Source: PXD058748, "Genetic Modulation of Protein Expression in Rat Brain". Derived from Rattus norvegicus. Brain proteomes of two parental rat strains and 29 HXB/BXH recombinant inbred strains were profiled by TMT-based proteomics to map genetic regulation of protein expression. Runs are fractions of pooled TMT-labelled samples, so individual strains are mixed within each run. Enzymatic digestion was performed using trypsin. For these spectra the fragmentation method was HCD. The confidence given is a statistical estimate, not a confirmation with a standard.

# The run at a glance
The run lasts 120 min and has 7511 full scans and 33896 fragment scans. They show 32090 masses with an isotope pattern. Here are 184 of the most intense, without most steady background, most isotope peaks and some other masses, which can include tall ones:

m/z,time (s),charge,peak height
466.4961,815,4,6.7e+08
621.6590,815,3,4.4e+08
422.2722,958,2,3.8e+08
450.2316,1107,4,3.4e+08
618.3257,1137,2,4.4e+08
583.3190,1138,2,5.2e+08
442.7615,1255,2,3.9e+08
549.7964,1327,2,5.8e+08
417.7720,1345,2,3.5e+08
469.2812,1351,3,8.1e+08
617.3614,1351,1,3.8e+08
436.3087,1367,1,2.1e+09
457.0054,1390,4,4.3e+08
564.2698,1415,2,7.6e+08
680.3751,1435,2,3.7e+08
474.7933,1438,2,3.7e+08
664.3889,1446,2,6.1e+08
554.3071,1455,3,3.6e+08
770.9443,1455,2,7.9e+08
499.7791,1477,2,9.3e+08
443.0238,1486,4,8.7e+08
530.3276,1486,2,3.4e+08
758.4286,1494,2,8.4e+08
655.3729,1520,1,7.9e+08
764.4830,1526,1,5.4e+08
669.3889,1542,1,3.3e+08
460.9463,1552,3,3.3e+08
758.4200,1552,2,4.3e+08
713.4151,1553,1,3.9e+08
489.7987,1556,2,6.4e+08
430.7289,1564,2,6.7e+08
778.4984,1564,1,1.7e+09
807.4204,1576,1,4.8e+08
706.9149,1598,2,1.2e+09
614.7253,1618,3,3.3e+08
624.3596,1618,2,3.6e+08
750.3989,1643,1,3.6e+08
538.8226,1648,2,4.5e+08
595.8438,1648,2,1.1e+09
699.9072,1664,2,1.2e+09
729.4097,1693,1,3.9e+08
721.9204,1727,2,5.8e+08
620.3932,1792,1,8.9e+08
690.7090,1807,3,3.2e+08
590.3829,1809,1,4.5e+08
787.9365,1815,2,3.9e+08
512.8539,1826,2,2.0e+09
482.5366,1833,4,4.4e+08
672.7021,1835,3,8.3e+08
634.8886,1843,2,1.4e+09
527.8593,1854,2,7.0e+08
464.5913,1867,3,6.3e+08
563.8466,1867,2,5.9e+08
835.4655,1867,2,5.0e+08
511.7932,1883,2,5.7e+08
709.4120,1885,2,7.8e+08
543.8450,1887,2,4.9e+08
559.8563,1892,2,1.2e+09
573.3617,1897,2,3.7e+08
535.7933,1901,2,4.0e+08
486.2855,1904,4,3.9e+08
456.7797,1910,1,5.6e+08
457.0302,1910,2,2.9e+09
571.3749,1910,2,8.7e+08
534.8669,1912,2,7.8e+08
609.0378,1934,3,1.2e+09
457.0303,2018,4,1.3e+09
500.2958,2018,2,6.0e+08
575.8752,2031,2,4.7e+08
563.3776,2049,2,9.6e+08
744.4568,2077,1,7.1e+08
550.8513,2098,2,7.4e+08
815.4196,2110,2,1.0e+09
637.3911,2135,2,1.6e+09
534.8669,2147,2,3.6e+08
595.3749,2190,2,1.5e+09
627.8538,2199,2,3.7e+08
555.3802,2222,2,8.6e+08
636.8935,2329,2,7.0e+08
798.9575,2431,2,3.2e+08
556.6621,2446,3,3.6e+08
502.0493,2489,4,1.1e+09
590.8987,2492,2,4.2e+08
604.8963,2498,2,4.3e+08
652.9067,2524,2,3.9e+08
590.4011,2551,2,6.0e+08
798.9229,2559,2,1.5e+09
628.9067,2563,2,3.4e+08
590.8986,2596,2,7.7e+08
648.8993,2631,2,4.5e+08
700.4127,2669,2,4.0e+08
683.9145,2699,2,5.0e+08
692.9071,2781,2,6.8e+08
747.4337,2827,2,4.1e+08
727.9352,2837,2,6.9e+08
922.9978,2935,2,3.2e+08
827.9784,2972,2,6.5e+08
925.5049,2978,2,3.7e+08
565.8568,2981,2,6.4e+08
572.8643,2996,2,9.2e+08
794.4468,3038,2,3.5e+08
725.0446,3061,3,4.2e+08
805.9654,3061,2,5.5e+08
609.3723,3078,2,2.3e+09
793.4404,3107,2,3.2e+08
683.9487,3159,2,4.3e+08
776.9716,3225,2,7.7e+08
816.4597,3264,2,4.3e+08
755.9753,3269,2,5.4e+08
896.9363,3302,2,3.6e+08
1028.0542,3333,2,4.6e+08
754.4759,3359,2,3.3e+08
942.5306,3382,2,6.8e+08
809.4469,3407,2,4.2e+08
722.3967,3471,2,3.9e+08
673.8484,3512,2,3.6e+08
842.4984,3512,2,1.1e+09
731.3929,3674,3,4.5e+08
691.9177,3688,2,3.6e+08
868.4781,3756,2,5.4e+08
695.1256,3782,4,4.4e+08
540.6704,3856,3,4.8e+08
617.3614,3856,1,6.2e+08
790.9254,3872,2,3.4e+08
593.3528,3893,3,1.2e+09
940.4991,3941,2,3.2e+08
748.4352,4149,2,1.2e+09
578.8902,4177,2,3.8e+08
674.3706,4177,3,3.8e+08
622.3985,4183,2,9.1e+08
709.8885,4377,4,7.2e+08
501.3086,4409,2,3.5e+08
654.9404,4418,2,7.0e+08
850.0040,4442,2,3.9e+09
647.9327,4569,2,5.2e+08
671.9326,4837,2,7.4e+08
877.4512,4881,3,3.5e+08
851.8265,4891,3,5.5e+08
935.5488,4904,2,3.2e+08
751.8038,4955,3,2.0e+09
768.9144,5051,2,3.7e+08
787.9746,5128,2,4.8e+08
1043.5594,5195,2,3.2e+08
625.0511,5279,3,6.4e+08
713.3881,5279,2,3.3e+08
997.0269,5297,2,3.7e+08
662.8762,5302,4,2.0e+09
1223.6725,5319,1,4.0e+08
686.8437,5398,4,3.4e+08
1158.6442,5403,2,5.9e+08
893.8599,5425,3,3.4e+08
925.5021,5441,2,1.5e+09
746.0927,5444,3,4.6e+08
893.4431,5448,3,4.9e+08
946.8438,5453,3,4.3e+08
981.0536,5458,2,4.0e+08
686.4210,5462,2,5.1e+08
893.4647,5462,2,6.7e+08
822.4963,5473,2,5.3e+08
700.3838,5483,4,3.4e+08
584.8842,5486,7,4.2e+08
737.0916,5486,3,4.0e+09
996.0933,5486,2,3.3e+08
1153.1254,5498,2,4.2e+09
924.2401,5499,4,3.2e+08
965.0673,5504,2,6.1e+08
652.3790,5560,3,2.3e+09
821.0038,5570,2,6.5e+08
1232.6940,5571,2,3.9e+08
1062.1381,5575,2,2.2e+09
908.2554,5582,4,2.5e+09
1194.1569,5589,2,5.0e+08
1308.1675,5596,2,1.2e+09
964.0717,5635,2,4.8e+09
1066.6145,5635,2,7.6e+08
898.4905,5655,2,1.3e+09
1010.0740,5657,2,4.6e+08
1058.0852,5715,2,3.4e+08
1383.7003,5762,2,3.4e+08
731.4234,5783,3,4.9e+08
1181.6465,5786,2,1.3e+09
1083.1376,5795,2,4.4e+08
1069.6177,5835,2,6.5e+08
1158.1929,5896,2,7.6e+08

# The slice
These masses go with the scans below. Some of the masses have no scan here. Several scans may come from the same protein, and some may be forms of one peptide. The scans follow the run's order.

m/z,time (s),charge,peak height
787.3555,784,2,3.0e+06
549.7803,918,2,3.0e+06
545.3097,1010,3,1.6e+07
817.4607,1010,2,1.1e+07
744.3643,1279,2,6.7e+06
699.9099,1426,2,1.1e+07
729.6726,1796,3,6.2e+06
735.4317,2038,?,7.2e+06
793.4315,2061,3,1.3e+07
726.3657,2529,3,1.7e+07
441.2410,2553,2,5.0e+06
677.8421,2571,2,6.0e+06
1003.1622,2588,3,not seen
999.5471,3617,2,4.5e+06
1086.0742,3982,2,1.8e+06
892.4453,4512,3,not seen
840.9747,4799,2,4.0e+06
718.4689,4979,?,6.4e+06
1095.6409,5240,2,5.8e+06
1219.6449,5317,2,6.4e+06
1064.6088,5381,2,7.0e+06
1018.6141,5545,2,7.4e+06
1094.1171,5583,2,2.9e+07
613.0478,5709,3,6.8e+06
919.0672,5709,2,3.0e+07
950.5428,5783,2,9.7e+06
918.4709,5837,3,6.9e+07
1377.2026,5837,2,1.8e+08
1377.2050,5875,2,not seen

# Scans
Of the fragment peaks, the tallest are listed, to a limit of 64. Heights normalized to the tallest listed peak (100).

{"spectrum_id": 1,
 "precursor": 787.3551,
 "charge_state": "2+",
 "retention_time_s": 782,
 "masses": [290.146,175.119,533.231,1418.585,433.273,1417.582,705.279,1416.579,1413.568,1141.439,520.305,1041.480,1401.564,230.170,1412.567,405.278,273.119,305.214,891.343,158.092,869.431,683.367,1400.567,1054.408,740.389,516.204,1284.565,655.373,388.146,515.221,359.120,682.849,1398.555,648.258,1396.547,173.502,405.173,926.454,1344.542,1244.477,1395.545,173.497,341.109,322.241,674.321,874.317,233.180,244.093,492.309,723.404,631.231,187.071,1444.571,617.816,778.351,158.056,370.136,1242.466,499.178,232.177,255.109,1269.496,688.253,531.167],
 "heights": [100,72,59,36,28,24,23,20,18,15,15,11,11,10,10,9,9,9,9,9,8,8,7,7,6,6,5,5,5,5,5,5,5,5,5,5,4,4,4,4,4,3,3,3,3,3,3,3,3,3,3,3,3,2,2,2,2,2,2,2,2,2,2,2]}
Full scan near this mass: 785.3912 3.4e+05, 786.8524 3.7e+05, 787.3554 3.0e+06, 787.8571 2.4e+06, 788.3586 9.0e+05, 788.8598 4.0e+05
Suggested sequence: (tmtpro)-QSYGEGDQDDR - 0.99
Fragment assignments: 175.12 = y1 | 290.15 = y2 | 405.17 = y3 | 533.23 = y4 | 648.26 = y5 | 705.28 = y6 | 891.34 = y8 | 1054.41 = y9 | 1141.44 = y10 | 433.27 = b1 | 520.31 = b2 | 683.37 = b3 | 740.39 = b4 | 869.43 = b5 | 926.45 = b6 | 1041.48 = b7 | 1284.57 = b9 | 158.09 = y1-NH3 | 273.12 = y2-NH3 | 388.15 = y3-NH3 | 515.22 = y4-H2O | 516.20 = y4-NH3 | 631.23 = y5-NH3 | 688.25 = y6-NH3 | 874.32 = y8-NH3 | 405.28 = a1 | 492.31 = a2 | 655.37 = a3 | 778.35 = precursor-H2O^2 | 187.07 = int GE | 244.09 = int DQ | 359.12 = int DQD | 305.21 = cleaved tag

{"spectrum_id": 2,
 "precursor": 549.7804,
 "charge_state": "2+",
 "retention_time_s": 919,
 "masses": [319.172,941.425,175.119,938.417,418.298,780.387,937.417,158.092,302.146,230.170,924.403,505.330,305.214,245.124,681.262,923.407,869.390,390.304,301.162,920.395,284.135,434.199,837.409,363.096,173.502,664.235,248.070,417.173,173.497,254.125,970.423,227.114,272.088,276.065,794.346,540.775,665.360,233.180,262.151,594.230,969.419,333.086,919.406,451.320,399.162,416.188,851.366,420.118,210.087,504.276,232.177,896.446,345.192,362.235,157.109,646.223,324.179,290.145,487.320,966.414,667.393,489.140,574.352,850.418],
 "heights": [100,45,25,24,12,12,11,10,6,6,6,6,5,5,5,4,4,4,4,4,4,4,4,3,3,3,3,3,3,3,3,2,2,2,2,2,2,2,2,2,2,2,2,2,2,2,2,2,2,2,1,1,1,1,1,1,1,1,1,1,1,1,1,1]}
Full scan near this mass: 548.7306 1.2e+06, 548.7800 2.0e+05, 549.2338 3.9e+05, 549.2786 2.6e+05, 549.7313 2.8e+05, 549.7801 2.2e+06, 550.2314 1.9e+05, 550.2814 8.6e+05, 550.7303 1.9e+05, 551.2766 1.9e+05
Suggested sequence: (tmtpro)-LSC(cam)DGSR - 0.99
Fragment assignments: 175.12 = y1 | 262.15 = y2 | 319.17 = y3 | 434.20 = y4 | 594.23 = y5 | 681.26 = y6 | 418.30 = b1 | 505.33 = b2 | 665.36 = b3 | 780.39 = b4 | 837.41 = b5 | 157.11 = y1-H2O | 158.09 = y1-NH3 | 245.12 = y2-NH3 | 301.16 = y3-H2O | 302.15 = y3-NH3 | 416.19 = y4-H2O | 417.17 = y4-NH3 | 664.24 = y6-NH3 | 487.32 = b2-H2O | 390.30 = a1 | 540.78 = precursor-H2O^2 | 248.07 = int SC(cam) | 276.07 = int C(cam)D | 333.09 = int C(cam)DG | 363.10 = int SC(cam)D | 420.12 = int SC(cam)DG | 305.21 = cleaved tag

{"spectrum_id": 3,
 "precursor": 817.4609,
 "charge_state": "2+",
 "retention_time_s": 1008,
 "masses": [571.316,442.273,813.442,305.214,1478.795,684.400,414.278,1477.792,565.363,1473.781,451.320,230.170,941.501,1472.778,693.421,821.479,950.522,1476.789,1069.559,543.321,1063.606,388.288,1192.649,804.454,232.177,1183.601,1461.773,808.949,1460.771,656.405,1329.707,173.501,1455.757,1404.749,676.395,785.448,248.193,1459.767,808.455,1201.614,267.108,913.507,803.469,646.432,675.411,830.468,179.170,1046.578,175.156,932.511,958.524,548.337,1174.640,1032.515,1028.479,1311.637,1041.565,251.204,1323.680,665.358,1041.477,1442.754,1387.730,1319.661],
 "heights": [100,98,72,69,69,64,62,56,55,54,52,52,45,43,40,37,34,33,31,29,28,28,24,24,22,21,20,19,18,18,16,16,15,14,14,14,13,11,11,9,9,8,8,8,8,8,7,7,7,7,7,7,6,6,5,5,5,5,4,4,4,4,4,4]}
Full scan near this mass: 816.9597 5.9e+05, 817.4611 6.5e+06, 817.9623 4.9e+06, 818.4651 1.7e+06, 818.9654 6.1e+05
Suggested sequence: (tmtpro)-HYMITLEVPAR - 0.85
Fragment assignments: 571.32 = y5 | 684.40 = y6 | 785.45 = y7 | 442.27 = b1 | 950.52 = b5 | 1063.61 = b6 | 1192.65 = b7 | 1459.77 = b10 | 932.51 = b5-H2O | 1174.64 = b7-H2O | 414.28 = a1 | 808.46 = precursor-H2O^2 | 808.95 = precursor-NH3^2 | 305.21 = cleaved tag | 1460.77 = b10+i | 1461.77 = b10+2i

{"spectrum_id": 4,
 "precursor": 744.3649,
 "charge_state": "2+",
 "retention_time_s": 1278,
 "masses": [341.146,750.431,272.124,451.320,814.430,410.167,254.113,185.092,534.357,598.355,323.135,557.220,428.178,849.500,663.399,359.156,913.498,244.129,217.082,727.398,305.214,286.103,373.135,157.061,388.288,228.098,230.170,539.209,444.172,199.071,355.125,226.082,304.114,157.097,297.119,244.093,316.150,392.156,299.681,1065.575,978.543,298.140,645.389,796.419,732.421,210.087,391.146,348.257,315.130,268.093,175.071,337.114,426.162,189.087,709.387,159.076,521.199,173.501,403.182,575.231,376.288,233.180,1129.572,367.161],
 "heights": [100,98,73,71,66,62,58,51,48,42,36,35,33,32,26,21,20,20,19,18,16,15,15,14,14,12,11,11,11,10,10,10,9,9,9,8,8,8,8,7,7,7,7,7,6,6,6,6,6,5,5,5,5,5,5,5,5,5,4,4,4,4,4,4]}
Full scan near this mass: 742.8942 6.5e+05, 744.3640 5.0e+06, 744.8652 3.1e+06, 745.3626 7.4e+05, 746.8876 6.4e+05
Suggested sequence: (ac)-AASSSEVSEM(ox)K(tmtpro) - 0.99
Fragment assignments: 451.32 = y1 | 598.36 = y2 | 727.40 = y3 | 814.43 = y4 | 913.50 = y5 | 1129.57 = y7 | 185.09 = b2 | 272.12 = b3 | 359.16 = b4 | 575.23 = b6 | 534.36 = y2-CH4SO | 663.40 = y3-CH4SO | 709.39 = y3-H2O | 750.43 = y4-CH4SO | 796.42 = y4-H2O | 849.50 = y5-CH4SO | 978.54 = y6-CH4SO | 1065.58 = y7-CH4SO | 254.11 = b3-H2O | 341.15 = b4-H2O | 428.18 = b5-H2O | 557.22 = b6-H2O | 157.10 = a2 | 244.13 = a3 | 157.06 = int SS-H2O | 159.08 = int AS | 175.07 = int SS | 189.09 = int SE-CO | 199.07 = int SE-H2O | 217.08 = int SE | 286.10 = int SSE-H2O | 298.14 = int SEV-H2O | 304.11 = int SSE | 316.15 = int SEV | 391.15 = int SSSE | 403.18 = int SSEV | 305.21 = cleaved tag

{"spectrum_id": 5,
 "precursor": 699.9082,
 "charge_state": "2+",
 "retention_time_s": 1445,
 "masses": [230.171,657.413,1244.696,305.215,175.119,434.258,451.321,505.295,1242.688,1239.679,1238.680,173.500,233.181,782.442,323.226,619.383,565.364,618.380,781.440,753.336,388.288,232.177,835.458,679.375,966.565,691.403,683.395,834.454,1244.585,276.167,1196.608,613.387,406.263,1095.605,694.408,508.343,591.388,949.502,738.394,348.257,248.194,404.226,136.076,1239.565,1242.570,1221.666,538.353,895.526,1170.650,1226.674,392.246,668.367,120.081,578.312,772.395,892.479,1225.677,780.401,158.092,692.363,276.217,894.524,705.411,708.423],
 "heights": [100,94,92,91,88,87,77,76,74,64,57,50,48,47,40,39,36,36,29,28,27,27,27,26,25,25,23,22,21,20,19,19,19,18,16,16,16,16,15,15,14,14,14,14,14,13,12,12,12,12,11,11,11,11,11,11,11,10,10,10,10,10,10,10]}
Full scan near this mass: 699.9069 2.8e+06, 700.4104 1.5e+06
Suggested sequence: (tmtpro)-EAISEGGK(tmtpro) - 0.99
Fragment assignments: 451.32 = y1 | 508.34 = y2 | 565.36 = y3 | 694.41 = y4 | 781.44 = y5 | 894.52 = y6 | 434.26 = b1 | 505.30 = b2 | 618.38 = b3 | 705.41 = b4 | 834.45 = b5 | 406.26 = a1 | 691.40 = precursor-NH3^2 | 305.22 = cleaved tag

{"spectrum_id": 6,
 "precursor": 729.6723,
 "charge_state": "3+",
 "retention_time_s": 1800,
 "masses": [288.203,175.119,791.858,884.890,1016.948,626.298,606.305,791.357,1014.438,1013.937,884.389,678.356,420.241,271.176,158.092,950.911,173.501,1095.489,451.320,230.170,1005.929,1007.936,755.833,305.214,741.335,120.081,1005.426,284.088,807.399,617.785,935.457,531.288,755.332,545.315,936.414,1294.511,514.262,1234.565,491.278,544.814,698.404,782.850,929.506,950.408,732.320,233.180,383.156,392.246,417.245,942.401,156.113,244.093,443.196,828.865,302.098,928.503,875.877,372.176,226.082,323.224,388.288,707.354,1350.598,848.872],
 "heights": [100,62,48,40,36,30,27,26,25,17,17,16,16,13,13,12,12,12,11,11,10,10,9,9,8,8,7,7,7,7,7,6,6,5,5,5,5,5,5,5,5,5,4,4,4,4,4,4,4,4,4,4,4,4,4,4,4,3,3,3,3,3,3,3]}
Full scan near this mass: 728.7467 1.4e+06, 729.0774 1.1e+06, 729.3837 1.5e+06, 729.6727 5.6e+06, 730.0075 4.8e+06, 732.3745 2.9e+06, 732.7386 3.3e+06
Suggested sequence: (tmtpro)-DADTNDRC(cam)QEFNELR - 0.99
Fragment assignments: 175.12 = y1 | 288.20 = y2 | 417.25 = y3 | 531.29 = y4 | 678.36 = y5 | 807.40 = y6 | 935.46 = y7 | 1095.49 = y8 | 626.30 = y9^2 | 791.36 = y12^2 | 848.87 = y13^2 | 884.39 = y14^2 | 420.24 = b1 | 491.28 = b2 | 606.31 = b3 | 707.35 = b4 | 755.33 = b10^2 | 828.87 = b11^2 | 950.41 = b13^2 | 158.09 = y1-NH3 | 271.18 = y2-NH3 | 514.26 = y4-NH3 | 732.32 = y11-NH3^2 | 782.85 = y12-NH3^2 | 875.88 = y14-NH3^2 | 392.25 = a1 | 226.08 = int NE-H2O | 244.09 = int NE | 120.08 = immonium F | 305.21 = cleaved tag | 755.83 = b10^2+i | 791.86 = y12^2+i

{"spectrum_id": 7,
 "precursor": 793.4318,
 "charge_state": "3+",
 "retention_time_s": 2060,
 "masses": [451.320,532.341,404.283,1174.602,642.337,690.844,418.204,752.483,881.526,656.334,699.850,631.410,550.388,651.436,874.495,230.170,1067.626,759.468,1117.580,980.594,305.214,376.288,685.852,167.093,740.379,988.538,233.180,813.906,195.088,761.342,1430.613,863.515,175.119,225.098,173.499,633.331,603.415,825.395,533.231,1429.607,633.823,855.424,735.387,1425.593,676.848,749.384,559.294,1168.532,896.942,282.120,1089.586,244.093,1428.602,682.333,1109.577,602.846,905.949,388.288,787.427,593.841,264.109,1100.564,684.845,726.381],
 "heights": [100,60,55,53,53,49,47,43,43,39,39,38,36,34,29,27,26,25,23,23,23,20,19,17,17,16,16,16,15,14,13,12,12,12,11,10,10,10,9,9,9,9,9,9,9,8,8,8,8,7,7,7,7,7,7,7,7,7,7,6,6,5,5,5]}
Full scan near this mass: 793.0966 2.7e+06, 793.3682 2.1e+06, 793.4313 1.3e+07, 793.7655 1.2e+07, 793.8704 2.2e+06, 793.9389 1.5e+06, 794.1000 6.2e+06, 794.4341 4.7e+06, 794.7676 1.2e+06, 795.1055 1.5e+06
Suggested sequence: (tmtpro)-VQVQDNEGHSVETTVK(tmtpro) - 0.99
Fragment assignments: 451.32 = y1 | 550.39 = y2 | 651.44 = y3 | 752.48 = y4 | 881.53 = y5 | 980.59 = y6 | 1067.63 = y7 | 602.85 = y8^2 | 404.28 = b1 | 532.34 = b2 | 631.41 = b3 | 759.47 = b4 | 874.50 = b5 | 988.54 = b6 | 1117.58 = b7 | 1174.60 = b8 | 656.33 = b9^2 | 699.85 = b10^2 | 749.38 = b11^2 | 813.91 = b12^2 | 863.52 = y5-H2O | 593.84 = y8-H2O^2 | 1100.56 = b7-NH3 | 690.84 = b10-H2O^2 | 740.38 = b11-H2O^2 | 855.42 = b13-H2O^2 | 905.95 = b14-H2O^2 | 376.29 = a1 | 603.42 = a3 | 1089.59 = a7 | 787.43 = precursor-H2O^3 | 167.09 = int GH-CO | 195.09 = int GH | 225.10 = int HS | 244.09 = int QD | 264.11 = int GHS-H2O | 282.12 = int GHS | 305.21 = cleaved tag
Probable co-eluting peptide: (tmtpro)-FEEDVEDGGER (2+), giving 175.12 = y1 | 418.20 = y4 | 533.23 = y5 | 761.34 = y7 | 825.40 = b4 | 1168.53 = b7

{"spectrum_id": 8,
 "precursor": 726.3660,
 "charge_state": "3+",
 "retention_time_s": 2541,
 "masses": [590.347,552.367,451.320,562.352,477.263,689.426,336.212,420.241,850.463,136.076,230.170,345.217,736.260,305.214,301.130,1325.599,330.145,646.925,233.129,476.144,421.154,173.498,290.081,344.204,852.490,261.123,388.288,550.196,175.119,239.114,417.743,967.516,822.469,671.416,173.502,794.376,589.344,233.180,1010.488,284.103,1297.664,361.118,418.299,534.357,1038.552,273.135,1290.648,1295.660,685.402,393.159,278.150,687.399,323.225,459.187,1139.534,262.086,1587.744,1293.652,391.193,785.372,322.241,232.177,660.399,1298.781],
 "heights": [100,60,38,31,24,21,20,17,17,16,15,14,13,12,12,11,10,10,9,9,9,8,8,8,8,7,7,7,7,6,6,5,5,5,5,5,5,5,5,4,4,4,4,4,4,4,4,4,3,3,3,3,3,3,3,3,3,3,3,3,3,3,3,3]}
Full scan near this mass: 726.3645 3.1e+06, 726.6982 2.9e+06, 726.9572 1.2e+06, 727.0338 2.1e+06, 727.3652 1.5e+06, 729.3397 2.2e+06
Suggested sequence: (tmtpro)-DGLPYC(cam)EADYHTK(tmtpro) - 0.99
Fragment assignments: 451.32 = y1 | 552.37 = y2 | 689.43 = y3 | 345.22 = y3^2 | 852.49 = y4 | 967.52 = y5 | 1038.55 = y6 | 1587.74 = y10 | 794.38 = y10^2 | 420.24 = b1 | 477.26 = b2 | 590.35 = b3 | 687.40 = b4 | 850.46 = b5 | 1010.49 = b6 | 1139.53 = b7 | 1325.60 = b9 | 534.36 = y2-H2O | 671.42 = y3-H2O | 336.21 = y3-H2O^2 | 417.74 = y4-H2O^2 | 785.37 = y10-H2O^2 | 562.35 = a3 | 822.47 = a5 | 233.13 = int PY-CO | 239.11 = int HT | 261.12 = int PY | 262.09 = int C(cam)E-CO | 273.14 = int YH-CO | 290.08 = int C(cam)E | 301.13 = int YH | 361.12 = int C(cam)EA | 421.15 = int PYC(cam) | 476.14 = int C(cam)EAD | 550.20 = int PYC(cam)E | 736.26 = int PYC(cam)EAD | 136.08 = immonium Y | 305.21 = cleaved tag

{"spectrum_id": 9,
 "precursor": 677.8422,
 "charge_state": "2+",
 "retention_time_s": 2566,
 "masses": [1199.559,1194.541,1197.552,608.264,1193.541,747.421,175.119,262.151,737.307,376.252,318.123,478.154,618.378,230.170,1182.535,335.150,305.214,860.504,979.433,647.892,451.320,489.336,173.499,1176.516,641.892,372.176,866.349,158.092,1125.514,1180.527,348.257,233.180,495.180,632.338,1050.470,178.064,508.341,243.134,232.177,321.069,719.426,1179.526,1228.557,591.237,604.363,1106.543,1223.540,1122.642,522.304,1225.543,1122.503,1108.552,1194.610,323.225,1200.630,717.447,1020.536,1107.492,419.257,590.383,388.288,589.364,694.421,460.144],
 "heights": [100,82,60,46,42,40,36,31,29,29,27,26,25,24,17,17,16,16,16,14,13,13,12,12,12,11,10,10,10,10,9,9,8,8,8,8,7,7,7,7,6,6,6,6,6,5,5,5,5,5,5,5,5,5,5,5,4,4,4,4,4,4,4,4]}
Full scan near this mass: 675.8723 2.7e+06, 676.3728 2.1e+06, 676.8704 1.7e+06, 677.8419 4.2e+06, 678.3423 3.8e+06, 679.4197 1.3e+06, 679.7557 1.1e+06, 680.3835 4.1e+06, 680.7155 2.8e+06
Suggested sequence: (tmtpro)-ALEELC(cam)C(cam)R - 0.99
Fragment assignments: 175.12 = y1 | 335.15 = y2 | 495.18 = y3 | 608.26 = y4 | 737.31 = y5 | 866.35 = y6 | 979.43 = y7 | 376.25 = b1 | 489.34 = b2 | 618.38 = b3 | 747.42 = b4 | 860.50 = b5 | 1020.54 = b6 | 158.09 = y1-NH3 | 318.12 = y2-NH3 | 478.15 = y3-NH3 | 591.24 = y4-NH3 | 348.26 = a1 | 590.38 = a3 | 719.43 = a4 | 372.18 = int LEE | 305.21 = cleaved tag

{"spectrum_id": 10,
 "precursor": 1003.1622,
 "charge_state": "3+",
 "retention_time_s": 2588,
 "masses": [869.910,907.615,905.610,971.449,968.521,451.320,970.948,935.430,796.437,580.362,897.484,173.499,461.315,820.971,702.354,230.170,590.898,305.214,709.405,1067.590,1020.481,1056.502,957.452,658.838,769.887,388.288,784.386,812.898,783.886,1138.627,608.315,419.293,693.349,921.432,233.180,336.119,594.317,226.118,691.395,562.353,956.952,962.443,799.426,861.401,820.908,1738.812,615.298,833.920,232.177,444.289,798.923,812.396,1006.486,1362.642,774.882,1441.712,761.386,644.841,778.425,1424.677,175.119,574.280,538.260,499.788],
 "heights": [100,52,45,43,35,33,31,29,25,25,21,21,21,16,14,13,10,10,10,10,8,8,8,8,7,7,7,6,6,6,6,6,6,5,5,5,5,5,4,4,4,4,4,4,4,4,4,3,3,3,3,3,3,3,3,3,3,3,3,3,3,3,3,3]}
Suggested sequence: (tmtpro)-RPGPSQAGC(cam)TSYGDMAVATSEEK(tmtpro) - 0.99
Fragment assignments: 451.32 = y1 | 580.36 = y2 | 709.41 = y3 | 796.44 = y4 | 897.48 = y5 | 968.52 = y6 | 1067.59 = y7 | 1138.63 = y8 | 1441.71 = y11 | 461.32 = b1 | 499.79 = b7^2 | 608.32 = b9^2 | 658.84 = b10^2 | 702.35 = b11^2 | 783.89 = b12^2 | 812.40 = b13^2 | 1738.81 = b14 | 869.91 = b14^2 | 935.43 = b15^2 | 970.95 = b16^2 | 1020.48 = b17^2 | 562.35 = y2-H2O | 691.40 = y3-H2O | 778.43 = y4-H2O | 1424.68 = y11-NH3 | 693.35 = b11-H2O^2 | 774.88 = b12-H2O^2 | 861.40 = b14-NH3^2 | 962.44 = b16-NH3^2 | 336.12 = int YGD | 538.26 = int PGPSQA | 305.21 = cleaved tag | 784.39 = b12^2+i | 971.45 = b16^2+i

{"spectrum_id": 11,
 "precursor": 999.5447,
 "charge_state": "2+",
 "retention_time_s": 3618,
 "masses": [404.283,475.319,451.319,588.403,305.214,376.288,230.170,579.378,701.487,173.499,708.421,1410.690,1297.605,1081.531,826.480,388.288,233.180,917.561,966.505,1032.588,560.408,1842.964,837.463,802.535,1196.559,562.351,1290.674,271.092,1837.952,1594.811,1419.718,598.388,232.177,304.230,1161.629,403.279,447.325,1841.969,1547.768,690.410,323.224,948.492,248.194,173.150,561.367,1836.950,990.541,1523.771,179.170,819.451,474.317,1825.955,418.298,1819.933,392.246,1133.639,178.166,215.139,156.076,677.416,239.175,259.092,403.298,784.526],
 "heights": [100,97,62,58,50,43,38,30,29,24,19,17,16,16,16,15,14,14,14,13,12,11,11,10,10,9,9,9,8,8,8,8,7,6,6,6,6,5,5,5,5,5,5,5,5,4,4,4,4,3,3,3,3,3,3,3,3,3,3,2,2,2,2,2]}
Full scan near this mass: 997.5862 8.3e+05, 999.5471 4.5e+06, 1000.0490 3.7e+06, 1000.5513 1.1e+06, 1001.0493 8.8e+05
Suggested sequence: (tmtpro)-VAILTDDEEEQK(tmtpro) - 0.99
Fragment assignments: 451.32 = y1 | 579.38 = y2 | 708.42 = y3 | 837.46 = y4 | 966.51 = y5 | 1081.53 = y6 | 1196.56 = y7 | 1297.61 = y8 | 1410.69 = y9 | 1523.77 = y10 | 1594.81 = y11 | 404.28 = b1 | 475.32 = b2 | 588.40 = b3 | 701.49 = b4 | 802.54 = b5 | 917.56 = b6 | 1032.59 = b7 | 1161.63 = b8 | 1290.67 = b9 | 1419.72 = b10 | 1547.77 = b11 | 561.37 = y2-H2O | 562.35 = y2-NH3 | 690.41 = y3-H2O | 819.45 = y4-H2O | 948.49 = y5-H2O | 784.53 = b5-H2O | 376.29 = a1 | 447.33 = a2 | 560.41 = a3 | 1133.64 = a8 | 990.54 = precursor-H2O^2 | 215.14 = int LT | 259.09 = int EE | 305.21 = cleaved tag

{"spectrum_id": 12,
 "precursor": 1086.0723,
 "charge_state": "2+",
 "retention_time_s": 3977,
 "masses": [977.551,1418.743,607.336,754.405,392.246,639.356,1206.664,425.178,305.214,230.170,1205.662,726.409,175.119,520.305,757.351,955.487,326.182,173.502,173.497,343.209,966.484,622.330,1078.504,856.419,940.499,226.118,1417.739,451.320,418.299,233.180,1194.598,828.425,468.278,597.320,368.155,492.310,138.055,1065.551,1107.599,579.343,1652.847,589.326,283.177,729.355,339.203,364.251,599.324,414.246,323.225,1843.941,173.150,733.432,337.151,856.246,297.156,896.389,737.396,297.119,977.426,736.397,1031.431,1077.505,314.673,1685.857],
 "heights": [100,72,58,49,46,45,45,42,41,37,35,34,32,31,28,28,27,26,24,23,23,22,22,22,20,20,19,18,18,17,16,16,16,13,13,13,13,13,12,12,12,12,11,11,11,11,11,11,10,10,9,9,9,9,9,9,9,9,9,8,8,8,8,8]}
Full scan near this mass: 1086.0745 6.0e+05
Suggested sequence: (tmtpro)-SQSFPDVEPQLPQAPAR - 0.99
Fragment assignments: 175.12 = y1 | 343.21 = y3 | 414.25 = y4 | 639.36 = y6 | 977.55 = y9 | 1205.66 = y11 | 1417.74 = y13 | 392.25 = b1 | 520.31 = b2 | 607.34 = b3 | 754.41 = b4 | 966.48 = b6 | 1065.55 = b7 | 1194.60 = b8 | 326.18 = y3-NH3 | 622.33 = y6-NH3 | 589.33 = b3-H2O | 736.40 = b4-H2O | 364.25 = a1 | 492.31 = a2 | 579.34 = a3 | 726.41 = a4 | 226.12 = int PQ | 297.16 = int PQA | 339.20 = int PQL | 305.21 = cleaved tag | 1206.66 = y11+i

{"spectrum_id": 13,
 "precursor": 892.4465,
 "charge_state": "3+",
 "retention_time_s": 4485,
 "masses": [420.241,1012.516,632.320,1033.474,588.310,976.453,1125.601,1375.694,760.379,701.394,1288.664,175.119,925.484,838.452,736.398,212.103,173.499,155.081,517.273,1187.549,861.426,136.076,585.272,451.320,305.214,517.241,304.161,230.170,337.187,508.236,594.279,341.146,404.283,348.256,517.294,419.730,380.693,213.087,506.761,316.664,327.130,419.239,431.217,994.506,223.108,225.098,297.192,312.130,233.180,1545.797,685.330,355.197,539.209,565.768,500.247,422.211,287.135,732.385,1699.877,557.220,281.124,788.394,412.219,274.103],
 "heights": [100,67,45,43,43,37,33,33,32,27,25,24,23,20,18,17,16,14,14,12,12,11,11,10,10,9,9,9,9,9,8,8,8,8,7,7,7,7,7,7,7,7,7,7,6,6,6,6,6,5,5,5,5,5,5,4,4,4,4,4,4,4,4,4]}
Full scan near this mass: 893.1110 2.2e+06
Suggested sequence: (tmtpro)-DPDQTDGPGLSYLSSHIANVER - 0.99
Fragment assignments: 175.12 = y1 | 304.16 = y2 | 517.27 = y4 | 588.31 = y5 | 701.39 = y6 | 838.45 = y7 | 419.73 = y7^2 | 925.48 = y8 | 1012.52 = y9 | 506.76 = y9^2 | 1125.60 = y10 | 1288.66 = y11 | 1375.69 = y12 | 1545.80 = y14 | 1699.88 = y16 | 420.24 = b1 | 517.29 = b2 | 632.32 = b3 | 760.38 = b4 | 861.43 = b5 | 976.45 = b6 | 1033.47 = b7 | 1187.55 = b9 | 287.14 = y2-NH3 | 500.25 = y4-NH3 | 994.51 = y9-H2O | 732.39 = a4 | 155.08 = int GP | 212.10 = int GPG | 213.09 = int PD | 225.10 = int SH | 274.10 = int TDG | 312.13 = int SSH | 327.13 = int DGPG | 341.15 = int PDQ | 355.20 = int PGLS | 557.22 = int PDQTD | 136.08 = immonium Y | 305.21 = cleaved tag

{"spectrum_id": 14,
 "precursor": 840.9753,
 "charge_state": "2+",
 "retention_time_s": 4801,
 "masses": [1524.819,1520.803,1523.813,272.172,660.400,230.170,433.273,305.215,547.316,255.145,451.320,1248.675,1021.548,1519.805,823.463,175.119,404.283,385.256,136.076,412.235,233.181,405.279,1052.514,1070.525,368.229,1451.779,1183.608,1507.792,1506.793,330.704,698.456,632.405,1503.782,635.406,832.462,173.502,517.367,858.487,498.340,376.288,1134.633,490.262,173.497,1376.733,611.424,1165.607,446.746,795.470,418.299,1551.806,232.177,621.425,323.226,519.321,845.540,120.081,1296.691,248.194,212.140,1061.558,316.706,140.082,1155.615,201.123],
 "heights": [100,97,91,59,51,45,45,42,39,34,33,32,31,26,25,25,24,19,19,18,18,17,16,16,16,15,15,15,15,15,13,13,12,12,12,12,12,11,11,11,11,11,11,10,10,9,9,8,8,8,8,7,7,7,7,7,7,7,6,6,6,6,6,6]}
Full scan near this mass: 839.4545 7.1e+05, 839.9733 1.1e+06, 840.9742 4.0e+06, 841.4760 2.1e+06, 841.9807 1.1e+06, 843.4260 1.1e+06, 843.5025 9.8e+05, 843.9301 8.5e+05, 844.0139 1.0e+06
Suggested sequence: (tmtpro)-QNIYC(cam)SLILPR - 0.99
Fragment assignments: 175.12 = y1 | 272.17 = y2 | 385.26 = y3 | 498.34 = y4 | 611.42 = y5 | 698.46 = y6 | 858.49 = y7 | 1021.55 = y8 | 1134.63 = y9 | 1248.68 = y10 | 433.27 = b1 | 547.32 = b2 | 660.40 = b3 | 823.46 = b4 | 1070.53 = b6 | 1183.61 = b7 | 1296.69 = b8 | 255.15 = y2-NH3 | 368.23 = y3-NH3 | 1052.51 = b6-H2O | 1165.61 = b7-H2O | 405.28 = a1 | 519.32 = a2 | 632.41 = a3 | 795.47 = a4 | 1155.62 = a7 | 832.46 = precursor-NH3^2 | 201.12 = int SL | 136.08 = immonium Y | 305.22 = cleaved tag

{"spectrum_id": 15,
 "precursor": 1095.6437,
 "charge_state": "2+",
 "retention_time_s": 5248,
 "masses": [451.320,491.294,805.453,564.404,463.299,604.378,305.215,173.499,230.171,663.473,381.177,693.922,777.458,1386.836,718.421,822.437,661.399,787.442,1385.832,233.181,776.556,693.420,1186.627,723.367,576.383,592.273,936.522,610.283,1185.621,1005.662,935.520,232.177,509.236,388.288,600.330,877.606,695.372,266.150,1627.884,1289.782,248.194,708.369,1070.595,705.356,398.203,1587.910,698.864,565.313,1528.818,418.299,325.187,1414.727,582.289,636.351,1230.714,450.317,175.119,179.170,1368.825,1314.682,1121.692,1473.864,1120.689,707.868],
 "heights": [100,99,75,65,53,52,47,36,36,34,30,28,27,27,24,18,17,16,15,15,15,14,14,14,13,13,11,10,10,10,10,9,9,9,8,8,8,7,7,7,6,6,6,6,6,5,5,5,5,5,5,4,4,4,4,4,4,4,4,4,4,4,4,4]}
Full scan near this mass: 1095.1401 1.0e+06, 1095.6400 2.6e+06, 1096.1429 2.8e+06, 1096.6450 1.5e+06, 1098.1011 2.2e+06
Suggested sequence: (tmtpro)-WIGGSPPADQTLVIK(tmtpro) - 0.99
Fragment assignments: 451.32 = y1 | 564.40 = y2 | 663.47 = y3 | 776.56 = y4 | 877.61 = y5 | 1005.66 = y6 | 1120.69 = y7 | 1385.83 = y10 | 693.42 = y10^2 | 491.29 = b1 | 604.38 = b2 | 661.40 = b3 | 718.42 = b4 | 805.45 = b5 | 1070.60 = b8 | 1185.62 = b9 | 1414.73 = b11 | 787.44 = b5-H2O | 463.30 = a1 | 576.38 = a2 | 777.46 = a5 | 266.15 = int PPA | 381.18 = int PPAD | 509.24 = int PPADQ | 610.28 = int PPADQT | 305.22 = cleaved tag | 1121.69 = y7+i | 1186.63 = b9+i

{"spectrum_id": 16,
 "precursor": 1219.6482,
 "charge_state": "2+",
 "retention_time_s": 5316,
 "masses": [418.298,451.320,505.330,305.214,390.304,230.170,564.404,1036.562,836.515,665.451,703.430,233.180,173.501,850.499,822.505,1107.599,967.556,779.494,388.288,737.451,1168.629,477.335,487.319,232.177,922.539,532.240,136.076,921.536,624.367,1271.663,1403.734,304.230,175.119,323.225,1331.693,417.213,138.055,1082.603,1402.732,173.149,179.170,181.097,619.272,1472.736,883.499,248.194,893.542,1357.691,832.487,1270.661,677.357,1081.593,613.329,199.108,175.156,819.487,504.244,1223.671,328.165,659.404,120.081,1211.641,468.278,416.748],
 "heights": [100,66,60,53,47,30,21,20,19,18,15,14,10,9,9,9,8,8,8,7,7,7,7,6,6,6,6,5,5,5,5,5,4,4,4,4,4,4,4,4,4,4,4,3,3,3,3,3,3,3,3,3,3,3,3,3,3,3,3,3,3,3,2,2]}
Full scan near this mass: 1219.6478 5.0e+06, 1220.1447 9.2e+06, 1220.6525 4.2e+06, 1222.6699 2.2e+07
Suggested sequence: (tmtpro)-ISPTFADAYSNMGNTLK(tmtpro) - 0.99
Fragment assignments: 451.32 = y1 | 564.40 = y2 | 665.45 = y3 | 779.49 = y4 | 836.52 = y5 | 967.56 = y6 | 1081.59 = y7 | 1168.63 = y8 | 1331.69 = y9 | 1402.73 = y10 | 418.30 = b1 | 505.33 = b2 | 703.43 = b4 | 850.50 = b5 | 921.54 = b6 | 1036.56 = b7 | 1107.60 = b8 | 1270.66 = b9 | 1357.69 = b10 | 819.49 = y5-NH3 | 487.32 = b2-H2O | 832.49 = b5-H2O | 390.30 = a1 | 477.34 = a2 | 822.51 = a5 | 893.54 = a6 | 181.10 = int PT-H2O | 199.11 = int PT | 417.21 = int PTFA | 532.24 = int PTFAD | 120.08 = immonium F | 136.08 = immonium Y | 305.21 = cleaved tag | 922.54 = b6+i | 1403.73 = y10+i

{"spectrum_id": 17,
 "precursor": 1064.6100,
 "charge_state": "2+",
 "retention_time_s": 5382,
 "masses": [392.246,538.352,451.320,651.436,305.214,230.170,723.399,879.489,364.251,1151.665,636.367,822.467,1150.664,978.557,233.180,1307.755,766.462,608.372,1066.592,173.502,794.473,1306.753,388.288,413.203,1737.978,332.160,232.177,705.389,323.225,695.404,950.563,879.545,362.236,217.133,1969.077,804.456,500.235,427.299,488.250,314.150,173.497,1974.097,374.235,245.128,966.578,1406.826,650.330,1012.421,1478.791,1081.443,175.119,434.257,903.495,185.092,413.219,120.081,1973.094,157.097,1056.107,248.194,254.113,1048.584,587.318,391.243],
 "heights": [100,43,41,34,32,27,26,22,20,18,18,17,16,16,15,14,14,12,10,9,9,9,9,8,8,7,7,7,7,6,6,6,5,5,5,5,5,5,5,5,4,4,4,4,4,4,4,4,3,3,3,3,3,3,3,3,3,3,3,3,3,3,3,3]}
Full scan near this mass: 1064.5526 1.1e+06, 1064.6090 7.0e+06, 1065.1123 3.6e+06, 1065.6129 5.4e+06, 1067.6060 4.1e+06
Suggested sequence: (tmtpro)-SPFSVGVSPSLDLSK(tmtpro) - 0.99
Fragment assignments: 451.32 = y1 | 538.35 = y2 | 651.44 = y3 | 766.46 = y4 | 879.55 = y5 | 966.58 = y6 | 1150.66 = y8 | 1306.75 = y10 | 392.25 = b1 | 636.37 = b3 | 723.40 = b4 | 822.47 = b5 | 879.49 = b6 | 978.56 = b7 | 705.39 = b4-H2O | 804.46 = b5-H2O | 364.25 = a1 | 608.37 = a3 | 695.40 = a4 | 794.47 = a5 | 950.56 = a7 | 1056.11 = precursor-NH3^2 | 157.10 = int VG | 185.09 = int SP | 217.13 = int PF-CO | 245.13 = int PF | 314.15 = int PFS-H2O | 332.16 = int PFS | 413.20 = int PSLD | 488.25 = int PFSVG | 587.32 = int PFSVGV | 120.08 = immonium F | 305.21 = cleaved tag | 1151.67 = y8+i | 1307.76 = y10+i

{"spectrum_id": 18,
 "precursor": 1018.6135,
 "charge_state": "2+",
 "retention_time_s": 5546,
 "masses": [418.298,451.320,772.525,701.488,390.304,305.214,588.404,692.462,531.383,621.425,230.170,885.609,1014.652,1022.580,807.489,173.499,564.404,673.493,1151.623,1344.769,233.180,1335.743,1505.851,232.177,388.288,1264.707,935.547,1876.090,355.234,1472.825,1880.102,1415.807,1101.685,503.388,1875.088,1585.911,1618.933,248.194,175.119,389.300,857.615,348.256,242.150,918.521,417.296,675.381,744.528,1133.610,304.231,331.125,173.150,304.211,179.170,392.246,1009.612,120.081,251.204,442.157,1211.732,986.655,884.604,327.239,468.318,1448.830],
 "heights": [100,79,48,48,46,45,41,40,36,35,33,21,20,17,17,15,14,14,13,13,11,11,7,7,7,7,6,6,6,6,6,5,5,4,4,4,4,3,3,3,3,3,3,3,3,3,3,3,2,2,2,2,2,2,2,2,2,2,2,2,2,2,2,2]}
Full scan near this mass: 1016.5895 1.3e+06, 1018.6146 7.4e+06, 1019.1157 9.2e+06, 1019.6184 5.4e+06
Suggested sequence: (tmtpro)-ILGLAIESQDAGIK(tmtpro) - 0.99
Fragment assignments: 451.32 = y1 | 564.40 = y2 | 621.43 = y3 | 692.46 = y4 | 807.49 = y5 | 935.55 = y6 | 1022.58 = y7 | 1151.62 = y8 | 1264.71 = y9 | 1335.74 = y10 | 1448.83 = y11 | 1505.85 = y12 | 1618.93 = y13 | 418.30 = b1 | 531.38 = b2 | 588.40 = b3 | 701.49 = b4 | 772.53 = b5 | 885.61 = b6 | 1014.65 = b7 | 1101.69 = b8 | 1344.77 = b10 | 1415.81 = b11 | 1472.83 = b12 | 1585.91 = b13 | 918.52 = y6-NH3 | 1133.61 = y8-H2O | 1211.73 = b9-H2O | 390.30 = a1 | 503.39 = a2 | 673.49 = a4 | 744.53 = a5 | 857.62 = a6 | 986.66 = a7 | 1009.61 = precursor-H2O^2 | 242.15 = int GLA | 331.13 = int SQD | 355.23 = int LGLA | 305.21 = cleaved tag

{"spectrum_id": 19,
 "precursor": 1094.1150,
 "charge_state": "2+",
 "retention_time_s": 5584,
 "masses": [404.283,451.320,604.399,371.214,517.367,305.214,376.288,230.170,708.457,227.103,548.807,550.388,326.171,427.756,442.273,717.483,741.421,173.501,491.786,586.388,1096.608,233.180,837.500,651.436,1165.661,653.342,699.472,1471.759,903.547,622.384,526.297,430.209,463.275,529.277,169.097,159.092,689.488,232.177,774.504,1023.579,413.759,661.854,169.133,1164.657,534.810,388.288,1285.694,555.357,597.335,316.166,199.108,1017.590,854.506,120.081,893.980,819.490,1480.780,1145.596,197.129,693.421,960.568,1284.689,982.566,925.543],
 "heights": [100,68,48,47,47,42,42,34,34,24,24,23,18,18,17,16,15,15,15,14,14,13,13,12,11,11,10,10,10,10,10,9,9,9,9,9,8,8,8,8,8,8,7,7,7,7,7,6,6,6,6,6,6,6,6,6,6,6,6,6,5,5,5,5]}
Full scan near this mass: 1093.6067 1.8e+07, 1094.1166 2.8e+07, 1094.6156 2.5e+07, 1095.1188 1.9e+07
Suggested sequence: (tmtpro)-VLSIGEGGFWEGTVK(tmtpro) - 0.99
Fragment assignments: 451.32 = y1 | 550.39 = y2 | 651.44 = y3 | 708.46 = y4 | 837.50 = y5 | 1023.58 = y6 | 1284.69 = y9 | 404.28 = b1 | 517.37 = b2 | 604.40 = b3 | 717.48 = b4 | 774.50 = b5 | 903.55 = b6 | 960.57 = b7 | 1017.59 = b8 | 1164.66 = b9 | 819.49 = y5-H2O | 586.39 = b3-H2O | 699.47 = b4-H2O | 376.29 = a1 | 689.49 = a4 | 120.08 = immonium F | 159.09 = immonium W | 305.21 = cleaved tag | 1285.69 = y9+i

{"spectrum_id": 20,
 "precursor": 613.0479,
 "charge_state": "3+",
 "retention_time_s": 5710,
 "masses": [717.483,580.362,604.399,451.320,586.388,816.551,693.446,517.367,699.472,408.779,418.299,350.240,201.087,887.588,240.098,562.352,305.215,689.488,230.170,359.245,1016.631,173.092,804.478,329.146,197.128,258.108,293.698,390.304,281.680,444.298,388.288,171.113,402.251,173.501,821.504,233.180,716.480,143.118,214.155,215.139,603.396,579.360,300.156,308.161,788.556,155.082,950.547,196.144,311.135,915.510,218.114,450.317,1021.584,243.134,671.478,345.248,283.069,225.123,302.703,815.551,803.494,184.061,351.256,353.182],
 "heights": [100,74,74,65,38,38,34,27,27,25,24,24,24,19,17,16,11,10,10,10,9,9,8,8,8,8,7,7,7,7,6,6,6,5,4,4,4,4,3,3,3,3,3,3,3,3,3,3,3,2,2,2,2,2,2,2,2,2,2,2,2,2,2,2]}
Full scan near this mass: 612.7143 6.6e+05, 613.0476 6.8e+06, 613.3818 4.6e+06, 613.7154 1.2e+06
Suggested sequence: (tmtpro)-LVSIVAEQLEK(tmtpro) - 0.99
Fragment assignments: 451.32 = y1 | 580.36 = y2 | 693.45 = y3 | 821.50 = y4 | 950.55 = y5 | 1021.58 = y6 | 418.30 = b1 | 517.37 = b2 | 604.40 = b3 | 717.48 = b4 | 816.55 = b5 | 887.59 = b6 | 1016.63 = b7 | 562.35 = y2-H2O | 281.68 = y2-H2O^2 | 803.49 = y4-H2O | 804.48 = y4-NH3 | 402.25 = y4-H2O^2 | 586.39 = b3-H2O | 699.47 = b4-H2O | 390.30 = a1 | 689.49 = a4 | 788.56 = a5 | 143.12 = int VA-CO | 171.11 = int VA | 173.09 = int AE-CO | 201.09 = int AE | 215.14 = int LE-CO | 225.12 = int LE-H2O | 240.10 = int EQ-H2O | 243.13 = int LE | 258.11 = int EQ | 300.16 = int VAE | 311.14 = int AEQ-H2O | 329.15 = int AEQ | 305.22 = cleaved tag

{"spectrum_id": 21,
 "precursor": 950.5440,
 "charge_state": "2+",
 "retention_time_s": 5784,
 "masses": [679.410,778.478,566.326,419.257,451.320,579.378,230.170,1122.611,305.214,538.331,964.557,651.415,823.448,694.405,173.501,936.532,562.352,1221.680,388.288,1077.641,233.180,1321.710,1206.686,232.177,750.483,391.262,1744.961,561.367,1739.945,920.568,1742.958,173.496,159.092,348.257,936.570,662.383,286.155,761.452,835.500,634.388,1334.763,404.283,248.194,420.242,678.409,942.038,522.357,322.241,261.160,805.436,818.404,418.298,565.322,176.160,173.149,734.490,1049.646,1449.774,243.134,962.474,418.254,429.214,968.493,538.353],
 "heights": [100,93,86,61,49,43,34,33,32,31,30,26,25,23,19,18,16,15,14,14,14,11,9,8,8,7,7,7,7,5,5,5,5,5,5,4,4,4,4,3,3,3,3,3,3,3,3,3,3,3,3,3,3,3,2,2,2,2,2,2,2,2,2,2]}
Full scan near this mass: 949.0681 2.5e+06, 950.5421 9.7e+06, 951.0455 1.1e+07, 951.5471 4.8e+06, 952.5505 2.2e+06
Suggested sequence: (tmtpro)-NFIVWLEDQK(tmtpro) - 0.99
Fragment assignments: 451.32 = y1 | 579.38 = y2 | 694.41 = y3 | 823.45 = y4 | 936.53 = y5 | 1122.61 = y6 | 1221.68 = y7 | 1334.76 = y8 | 419.26 = b1 | 566.33 = b2 | 679.41 = b3 | 778.48 = b4 | 964.56 = b5 | 1077.64 = b6 | 1206.69 = b7 | 1321.71 = b8 | 1449.77 = b9 | 561.37 = y2-H2O | 562.35 = y2-NH3 | 805.44 = y4-H2O | 662.38 = b3-NH3 | 761.45 = b4-NH3 | 391.26 = a1 | 538.33 = a2 | 651.42 = a3 | 750.48 = a4 | 1049.65 = a6 | 942.04 = precursor-NH3^2 | 243.13 = int LE | 261.16 = int FI | 286.16 = int VW | 429.21 = int WLE | 159.09 = immonium W | 305.21 = cleaved tag

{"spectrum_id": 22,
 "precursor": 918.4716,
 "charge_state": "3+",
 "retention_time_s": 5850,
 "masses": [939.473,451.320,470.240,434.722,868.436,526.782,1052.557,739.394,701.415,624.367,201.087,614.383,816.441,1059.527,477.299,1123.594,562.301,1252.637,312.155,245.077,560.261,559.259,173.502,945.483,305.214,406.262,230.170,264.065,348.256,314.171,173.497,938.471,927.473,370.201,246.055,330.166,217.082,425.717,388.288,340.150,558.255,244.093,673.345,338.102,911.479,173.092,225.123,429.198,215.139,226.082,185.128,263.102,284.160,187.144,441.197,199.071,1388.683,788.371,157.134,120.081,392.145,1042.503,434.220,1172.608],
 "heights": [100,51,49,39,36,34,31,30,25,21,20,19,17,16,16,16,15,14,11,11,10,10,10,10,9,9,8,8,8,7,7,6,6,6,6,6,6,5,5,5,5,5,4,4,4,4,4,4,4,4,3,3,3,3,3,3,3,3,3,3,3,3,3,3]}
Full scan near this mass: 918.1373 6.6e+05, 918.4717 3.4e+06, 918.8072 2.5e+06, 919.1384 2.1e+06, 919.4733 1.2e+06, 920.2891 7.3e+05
Suggested sequence: (tmtpro)-TAFDEAIAELDTLNEDSYK(tmtpro) - 0.99
Fragment assignments: 451.32 = y1 | 614.38 = y2 | 701.42 = y3 | 816.44 = y4 | 945.48 = y5 | 1059.53 = y6 | 1172.61 = y7 | 1388.68 = y9 | 406.26 = b1 | 477.30 = b2 | 624.37 = b3 | 739.39 = b4 | 868.44 = b5 | 939.47 = b6 | 1052.56 = b7 | 1123.59 = b8 | 1252.64 = b9 | 927.47 = y5-H2O | 1042.50 = y6-NH3 | 911.48 = a6 | 157.13 = int AI-CO | 173.09 = int EA-CO | 185.13 = int AI | 187.14 = int TL-CO | 199.07 = int DT-H2O | 201.09 = int EA | 215.14 = int TL | 217.08 = int DT | 226.08 = int NE-H2O | 244.09 = int NE | 245.08 = int DE | 263.10 = int FD | 312.16 = int LDT-H2O | 314.17 = int EAI | 330.17 = int LDT | 392.15 = int FDE | 429.20 = int DEAI | 120.08 = immonium F | 305.21 = cleaved tag

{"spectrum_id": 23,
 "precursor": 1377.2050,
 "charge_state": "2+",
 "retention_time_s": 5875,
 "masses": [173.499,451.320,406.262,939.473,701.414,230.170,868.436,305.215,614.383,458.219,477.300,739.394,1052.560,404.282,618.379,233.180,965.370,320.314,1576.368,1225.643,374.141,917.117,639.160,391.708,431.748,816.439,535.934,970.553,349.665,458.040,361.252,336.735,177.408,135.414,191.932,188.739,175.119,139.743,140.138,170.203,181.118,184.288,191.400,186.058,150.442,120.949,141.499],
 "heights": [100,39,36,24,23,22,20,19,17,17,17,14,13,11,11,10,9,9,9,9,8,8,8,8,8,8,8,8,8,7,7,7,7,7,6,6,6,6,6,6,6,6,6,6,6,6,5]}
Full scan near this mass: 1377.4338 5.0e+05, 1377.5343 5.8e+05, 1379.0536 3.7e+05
Same neutral mass as scan 22, in a different charge state and at about the same time. Recurring here: scan 22's b4, b5, b6, b7, y1, y2, y3 and y4.
Suggested sequence: (tmtpro)-TAFDEAIAELDTLNEDSYK(tmtpro) - 0.99
Fragment assignments: 451.32 = y1 | 614.38 = y2 | 701.41 = y3 | 816.44 = y4 | 406.26 = b1 | 477.30 = b2 | 739.39 = b4 | 868.44 = b5 | 939.47 = b6 | 1052.56 = b7 | 305.22 = cleaved tag

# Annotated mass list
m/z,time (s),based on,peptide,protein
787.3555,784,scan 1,(tmtpro)-QSYGEGDQDDR,Ablim2
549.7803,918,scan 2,(tmtpro)-LSC(cam)DGSR,Gabbr1
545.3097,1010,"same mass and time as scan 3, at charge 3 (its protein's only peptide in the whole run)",(tmtpro)-HYMITLEVPAR,Bcs1l (rests on one peptide)
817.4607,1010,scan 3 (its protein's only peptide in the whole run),(tmtpro)-HYMITLEVPAR,Bcs1l (rests on one peptide)
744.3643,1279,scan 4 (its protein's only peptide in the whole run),(ac)-AASSSEVSEM(ox)K(tmtpro),Prrt2 (rests on one peptide)
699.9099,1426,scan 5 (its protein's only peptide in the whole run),(tmtpro)-EAISEGGK(tmtpro),Bod1l1 (rests on one peptide)
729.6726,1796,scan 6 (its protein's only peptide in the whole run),(tmtpro)-DADTNDRC(cam)QEFNELR,Syt3 (rests on one peptide)
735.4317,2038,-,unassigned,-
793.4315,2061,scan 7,(tmtpro)-VQVQDNEGHSVETTVK(tmtpro),Flna
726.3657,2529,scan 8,(tmtpro)-DGLPYC(cam)EADYHTK(tmtpro),Ablim2
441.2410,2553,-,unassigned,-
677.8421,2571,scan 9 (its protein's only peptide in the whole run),(tmtpro)-ALEELC(cam)C(cam)R,P2rx7 (rests on one peptide)
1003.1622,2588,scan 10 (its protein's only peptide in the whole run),(tmtpro)-RPGPSQAGC(cam)TSYGDMAVATSEEK(tmtpro),Arhgap32 (rests on one peptide)
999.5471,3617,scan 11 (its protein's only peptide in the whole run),(tmtpro)-VAILTDDEEEQK(tmtpro),Mfsd6 (rests on one peptide)
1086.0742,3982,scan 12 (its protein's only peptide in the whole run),(tmtpro)-SQSFPDVEPQLPQAPAR,Tns1 (rests on one peptide)
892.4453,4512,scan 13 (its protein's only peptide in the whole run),(tmtpro)-DPDQTDGPGLSYLSSHIANVER,Gsn (rests on one peptide)
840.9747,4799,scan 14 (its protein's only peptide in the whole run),(tmtpro)-QNIYC(cam)SLILPR,Ccdc127 (rests on one peptide)
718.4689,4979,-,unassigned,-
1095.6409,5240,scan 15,(tmtpro)-WIGGSPPADQTLVIK(tmtpro),Gabbr1
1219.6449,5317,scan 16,(tmtpro)-ISPTFADAYSNMGNTLK(tmtpro),Ogt
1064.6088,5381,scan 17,(tmtpro)-SPFSVGVSPSLDLSK(tmtpro),Flna
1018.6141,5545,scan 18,(tmtpro)-ILGLAIESQDAGIK(tmtpro),Snap23
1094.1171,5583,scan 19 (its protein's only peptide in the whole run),(tmtpro)-VLSIGEGGFWEGTVK(tmtpro),Shank3 (rests on one peptide)
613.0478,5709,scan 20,(tmtpro)-LVSIVAEQLEK(tmtpro),Ogt
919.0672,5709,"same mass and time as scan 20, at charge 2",(tmtpro)-LVSIVAEQLEK(tmtpro),Ogt
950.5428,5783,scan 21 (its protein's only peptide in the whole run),(tmtpro)-NFIVWLEDQK(tmtpro),Rtraf (rests on one peptide)
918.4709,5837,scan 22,(tmtpro)-TAFDEAIAELDTLNEDSYK(tmtpro),Ywhaq
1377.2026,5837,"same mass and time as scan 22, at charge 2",(tmtpro)-TAFDEAIAELDTLNEDSYK(tmtpro),Ywhaq
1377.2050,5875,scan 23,(tmtpro)-TAFDEAIAELDTLNEDSYK(tmtpro),Ywhaq

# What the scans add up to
- Scans 1 and 8: 2 peptides of Actin-binding LIM protein 2 (Ablim2, Q6KC51). These scans cover residues 195-207 and 346-356 of its 612 residues.
- Scans 2 and 15: 2 peptides of Gamma-aminobutyric acid type B receptor subunit 1 (Gabbr1, Q9Z0U4). These scans cover residues 567-581 and 948-954 of its 960 residues.
- Scans 7 and 17: 2 peptides of Filamin A (Flna, A0A8I5ZV49). These scans cover residues 709-724 and 959-973 of its 2647 residues.
- Scans 16 and 20: 2 peptides of UDP-N-acetylglucosamine--peptide N-acetylglucosaminyltransferase 110 kDa subunit (Ogt, P56558). These scans cover residues 380-396 and 479-489 of its 1036 residues.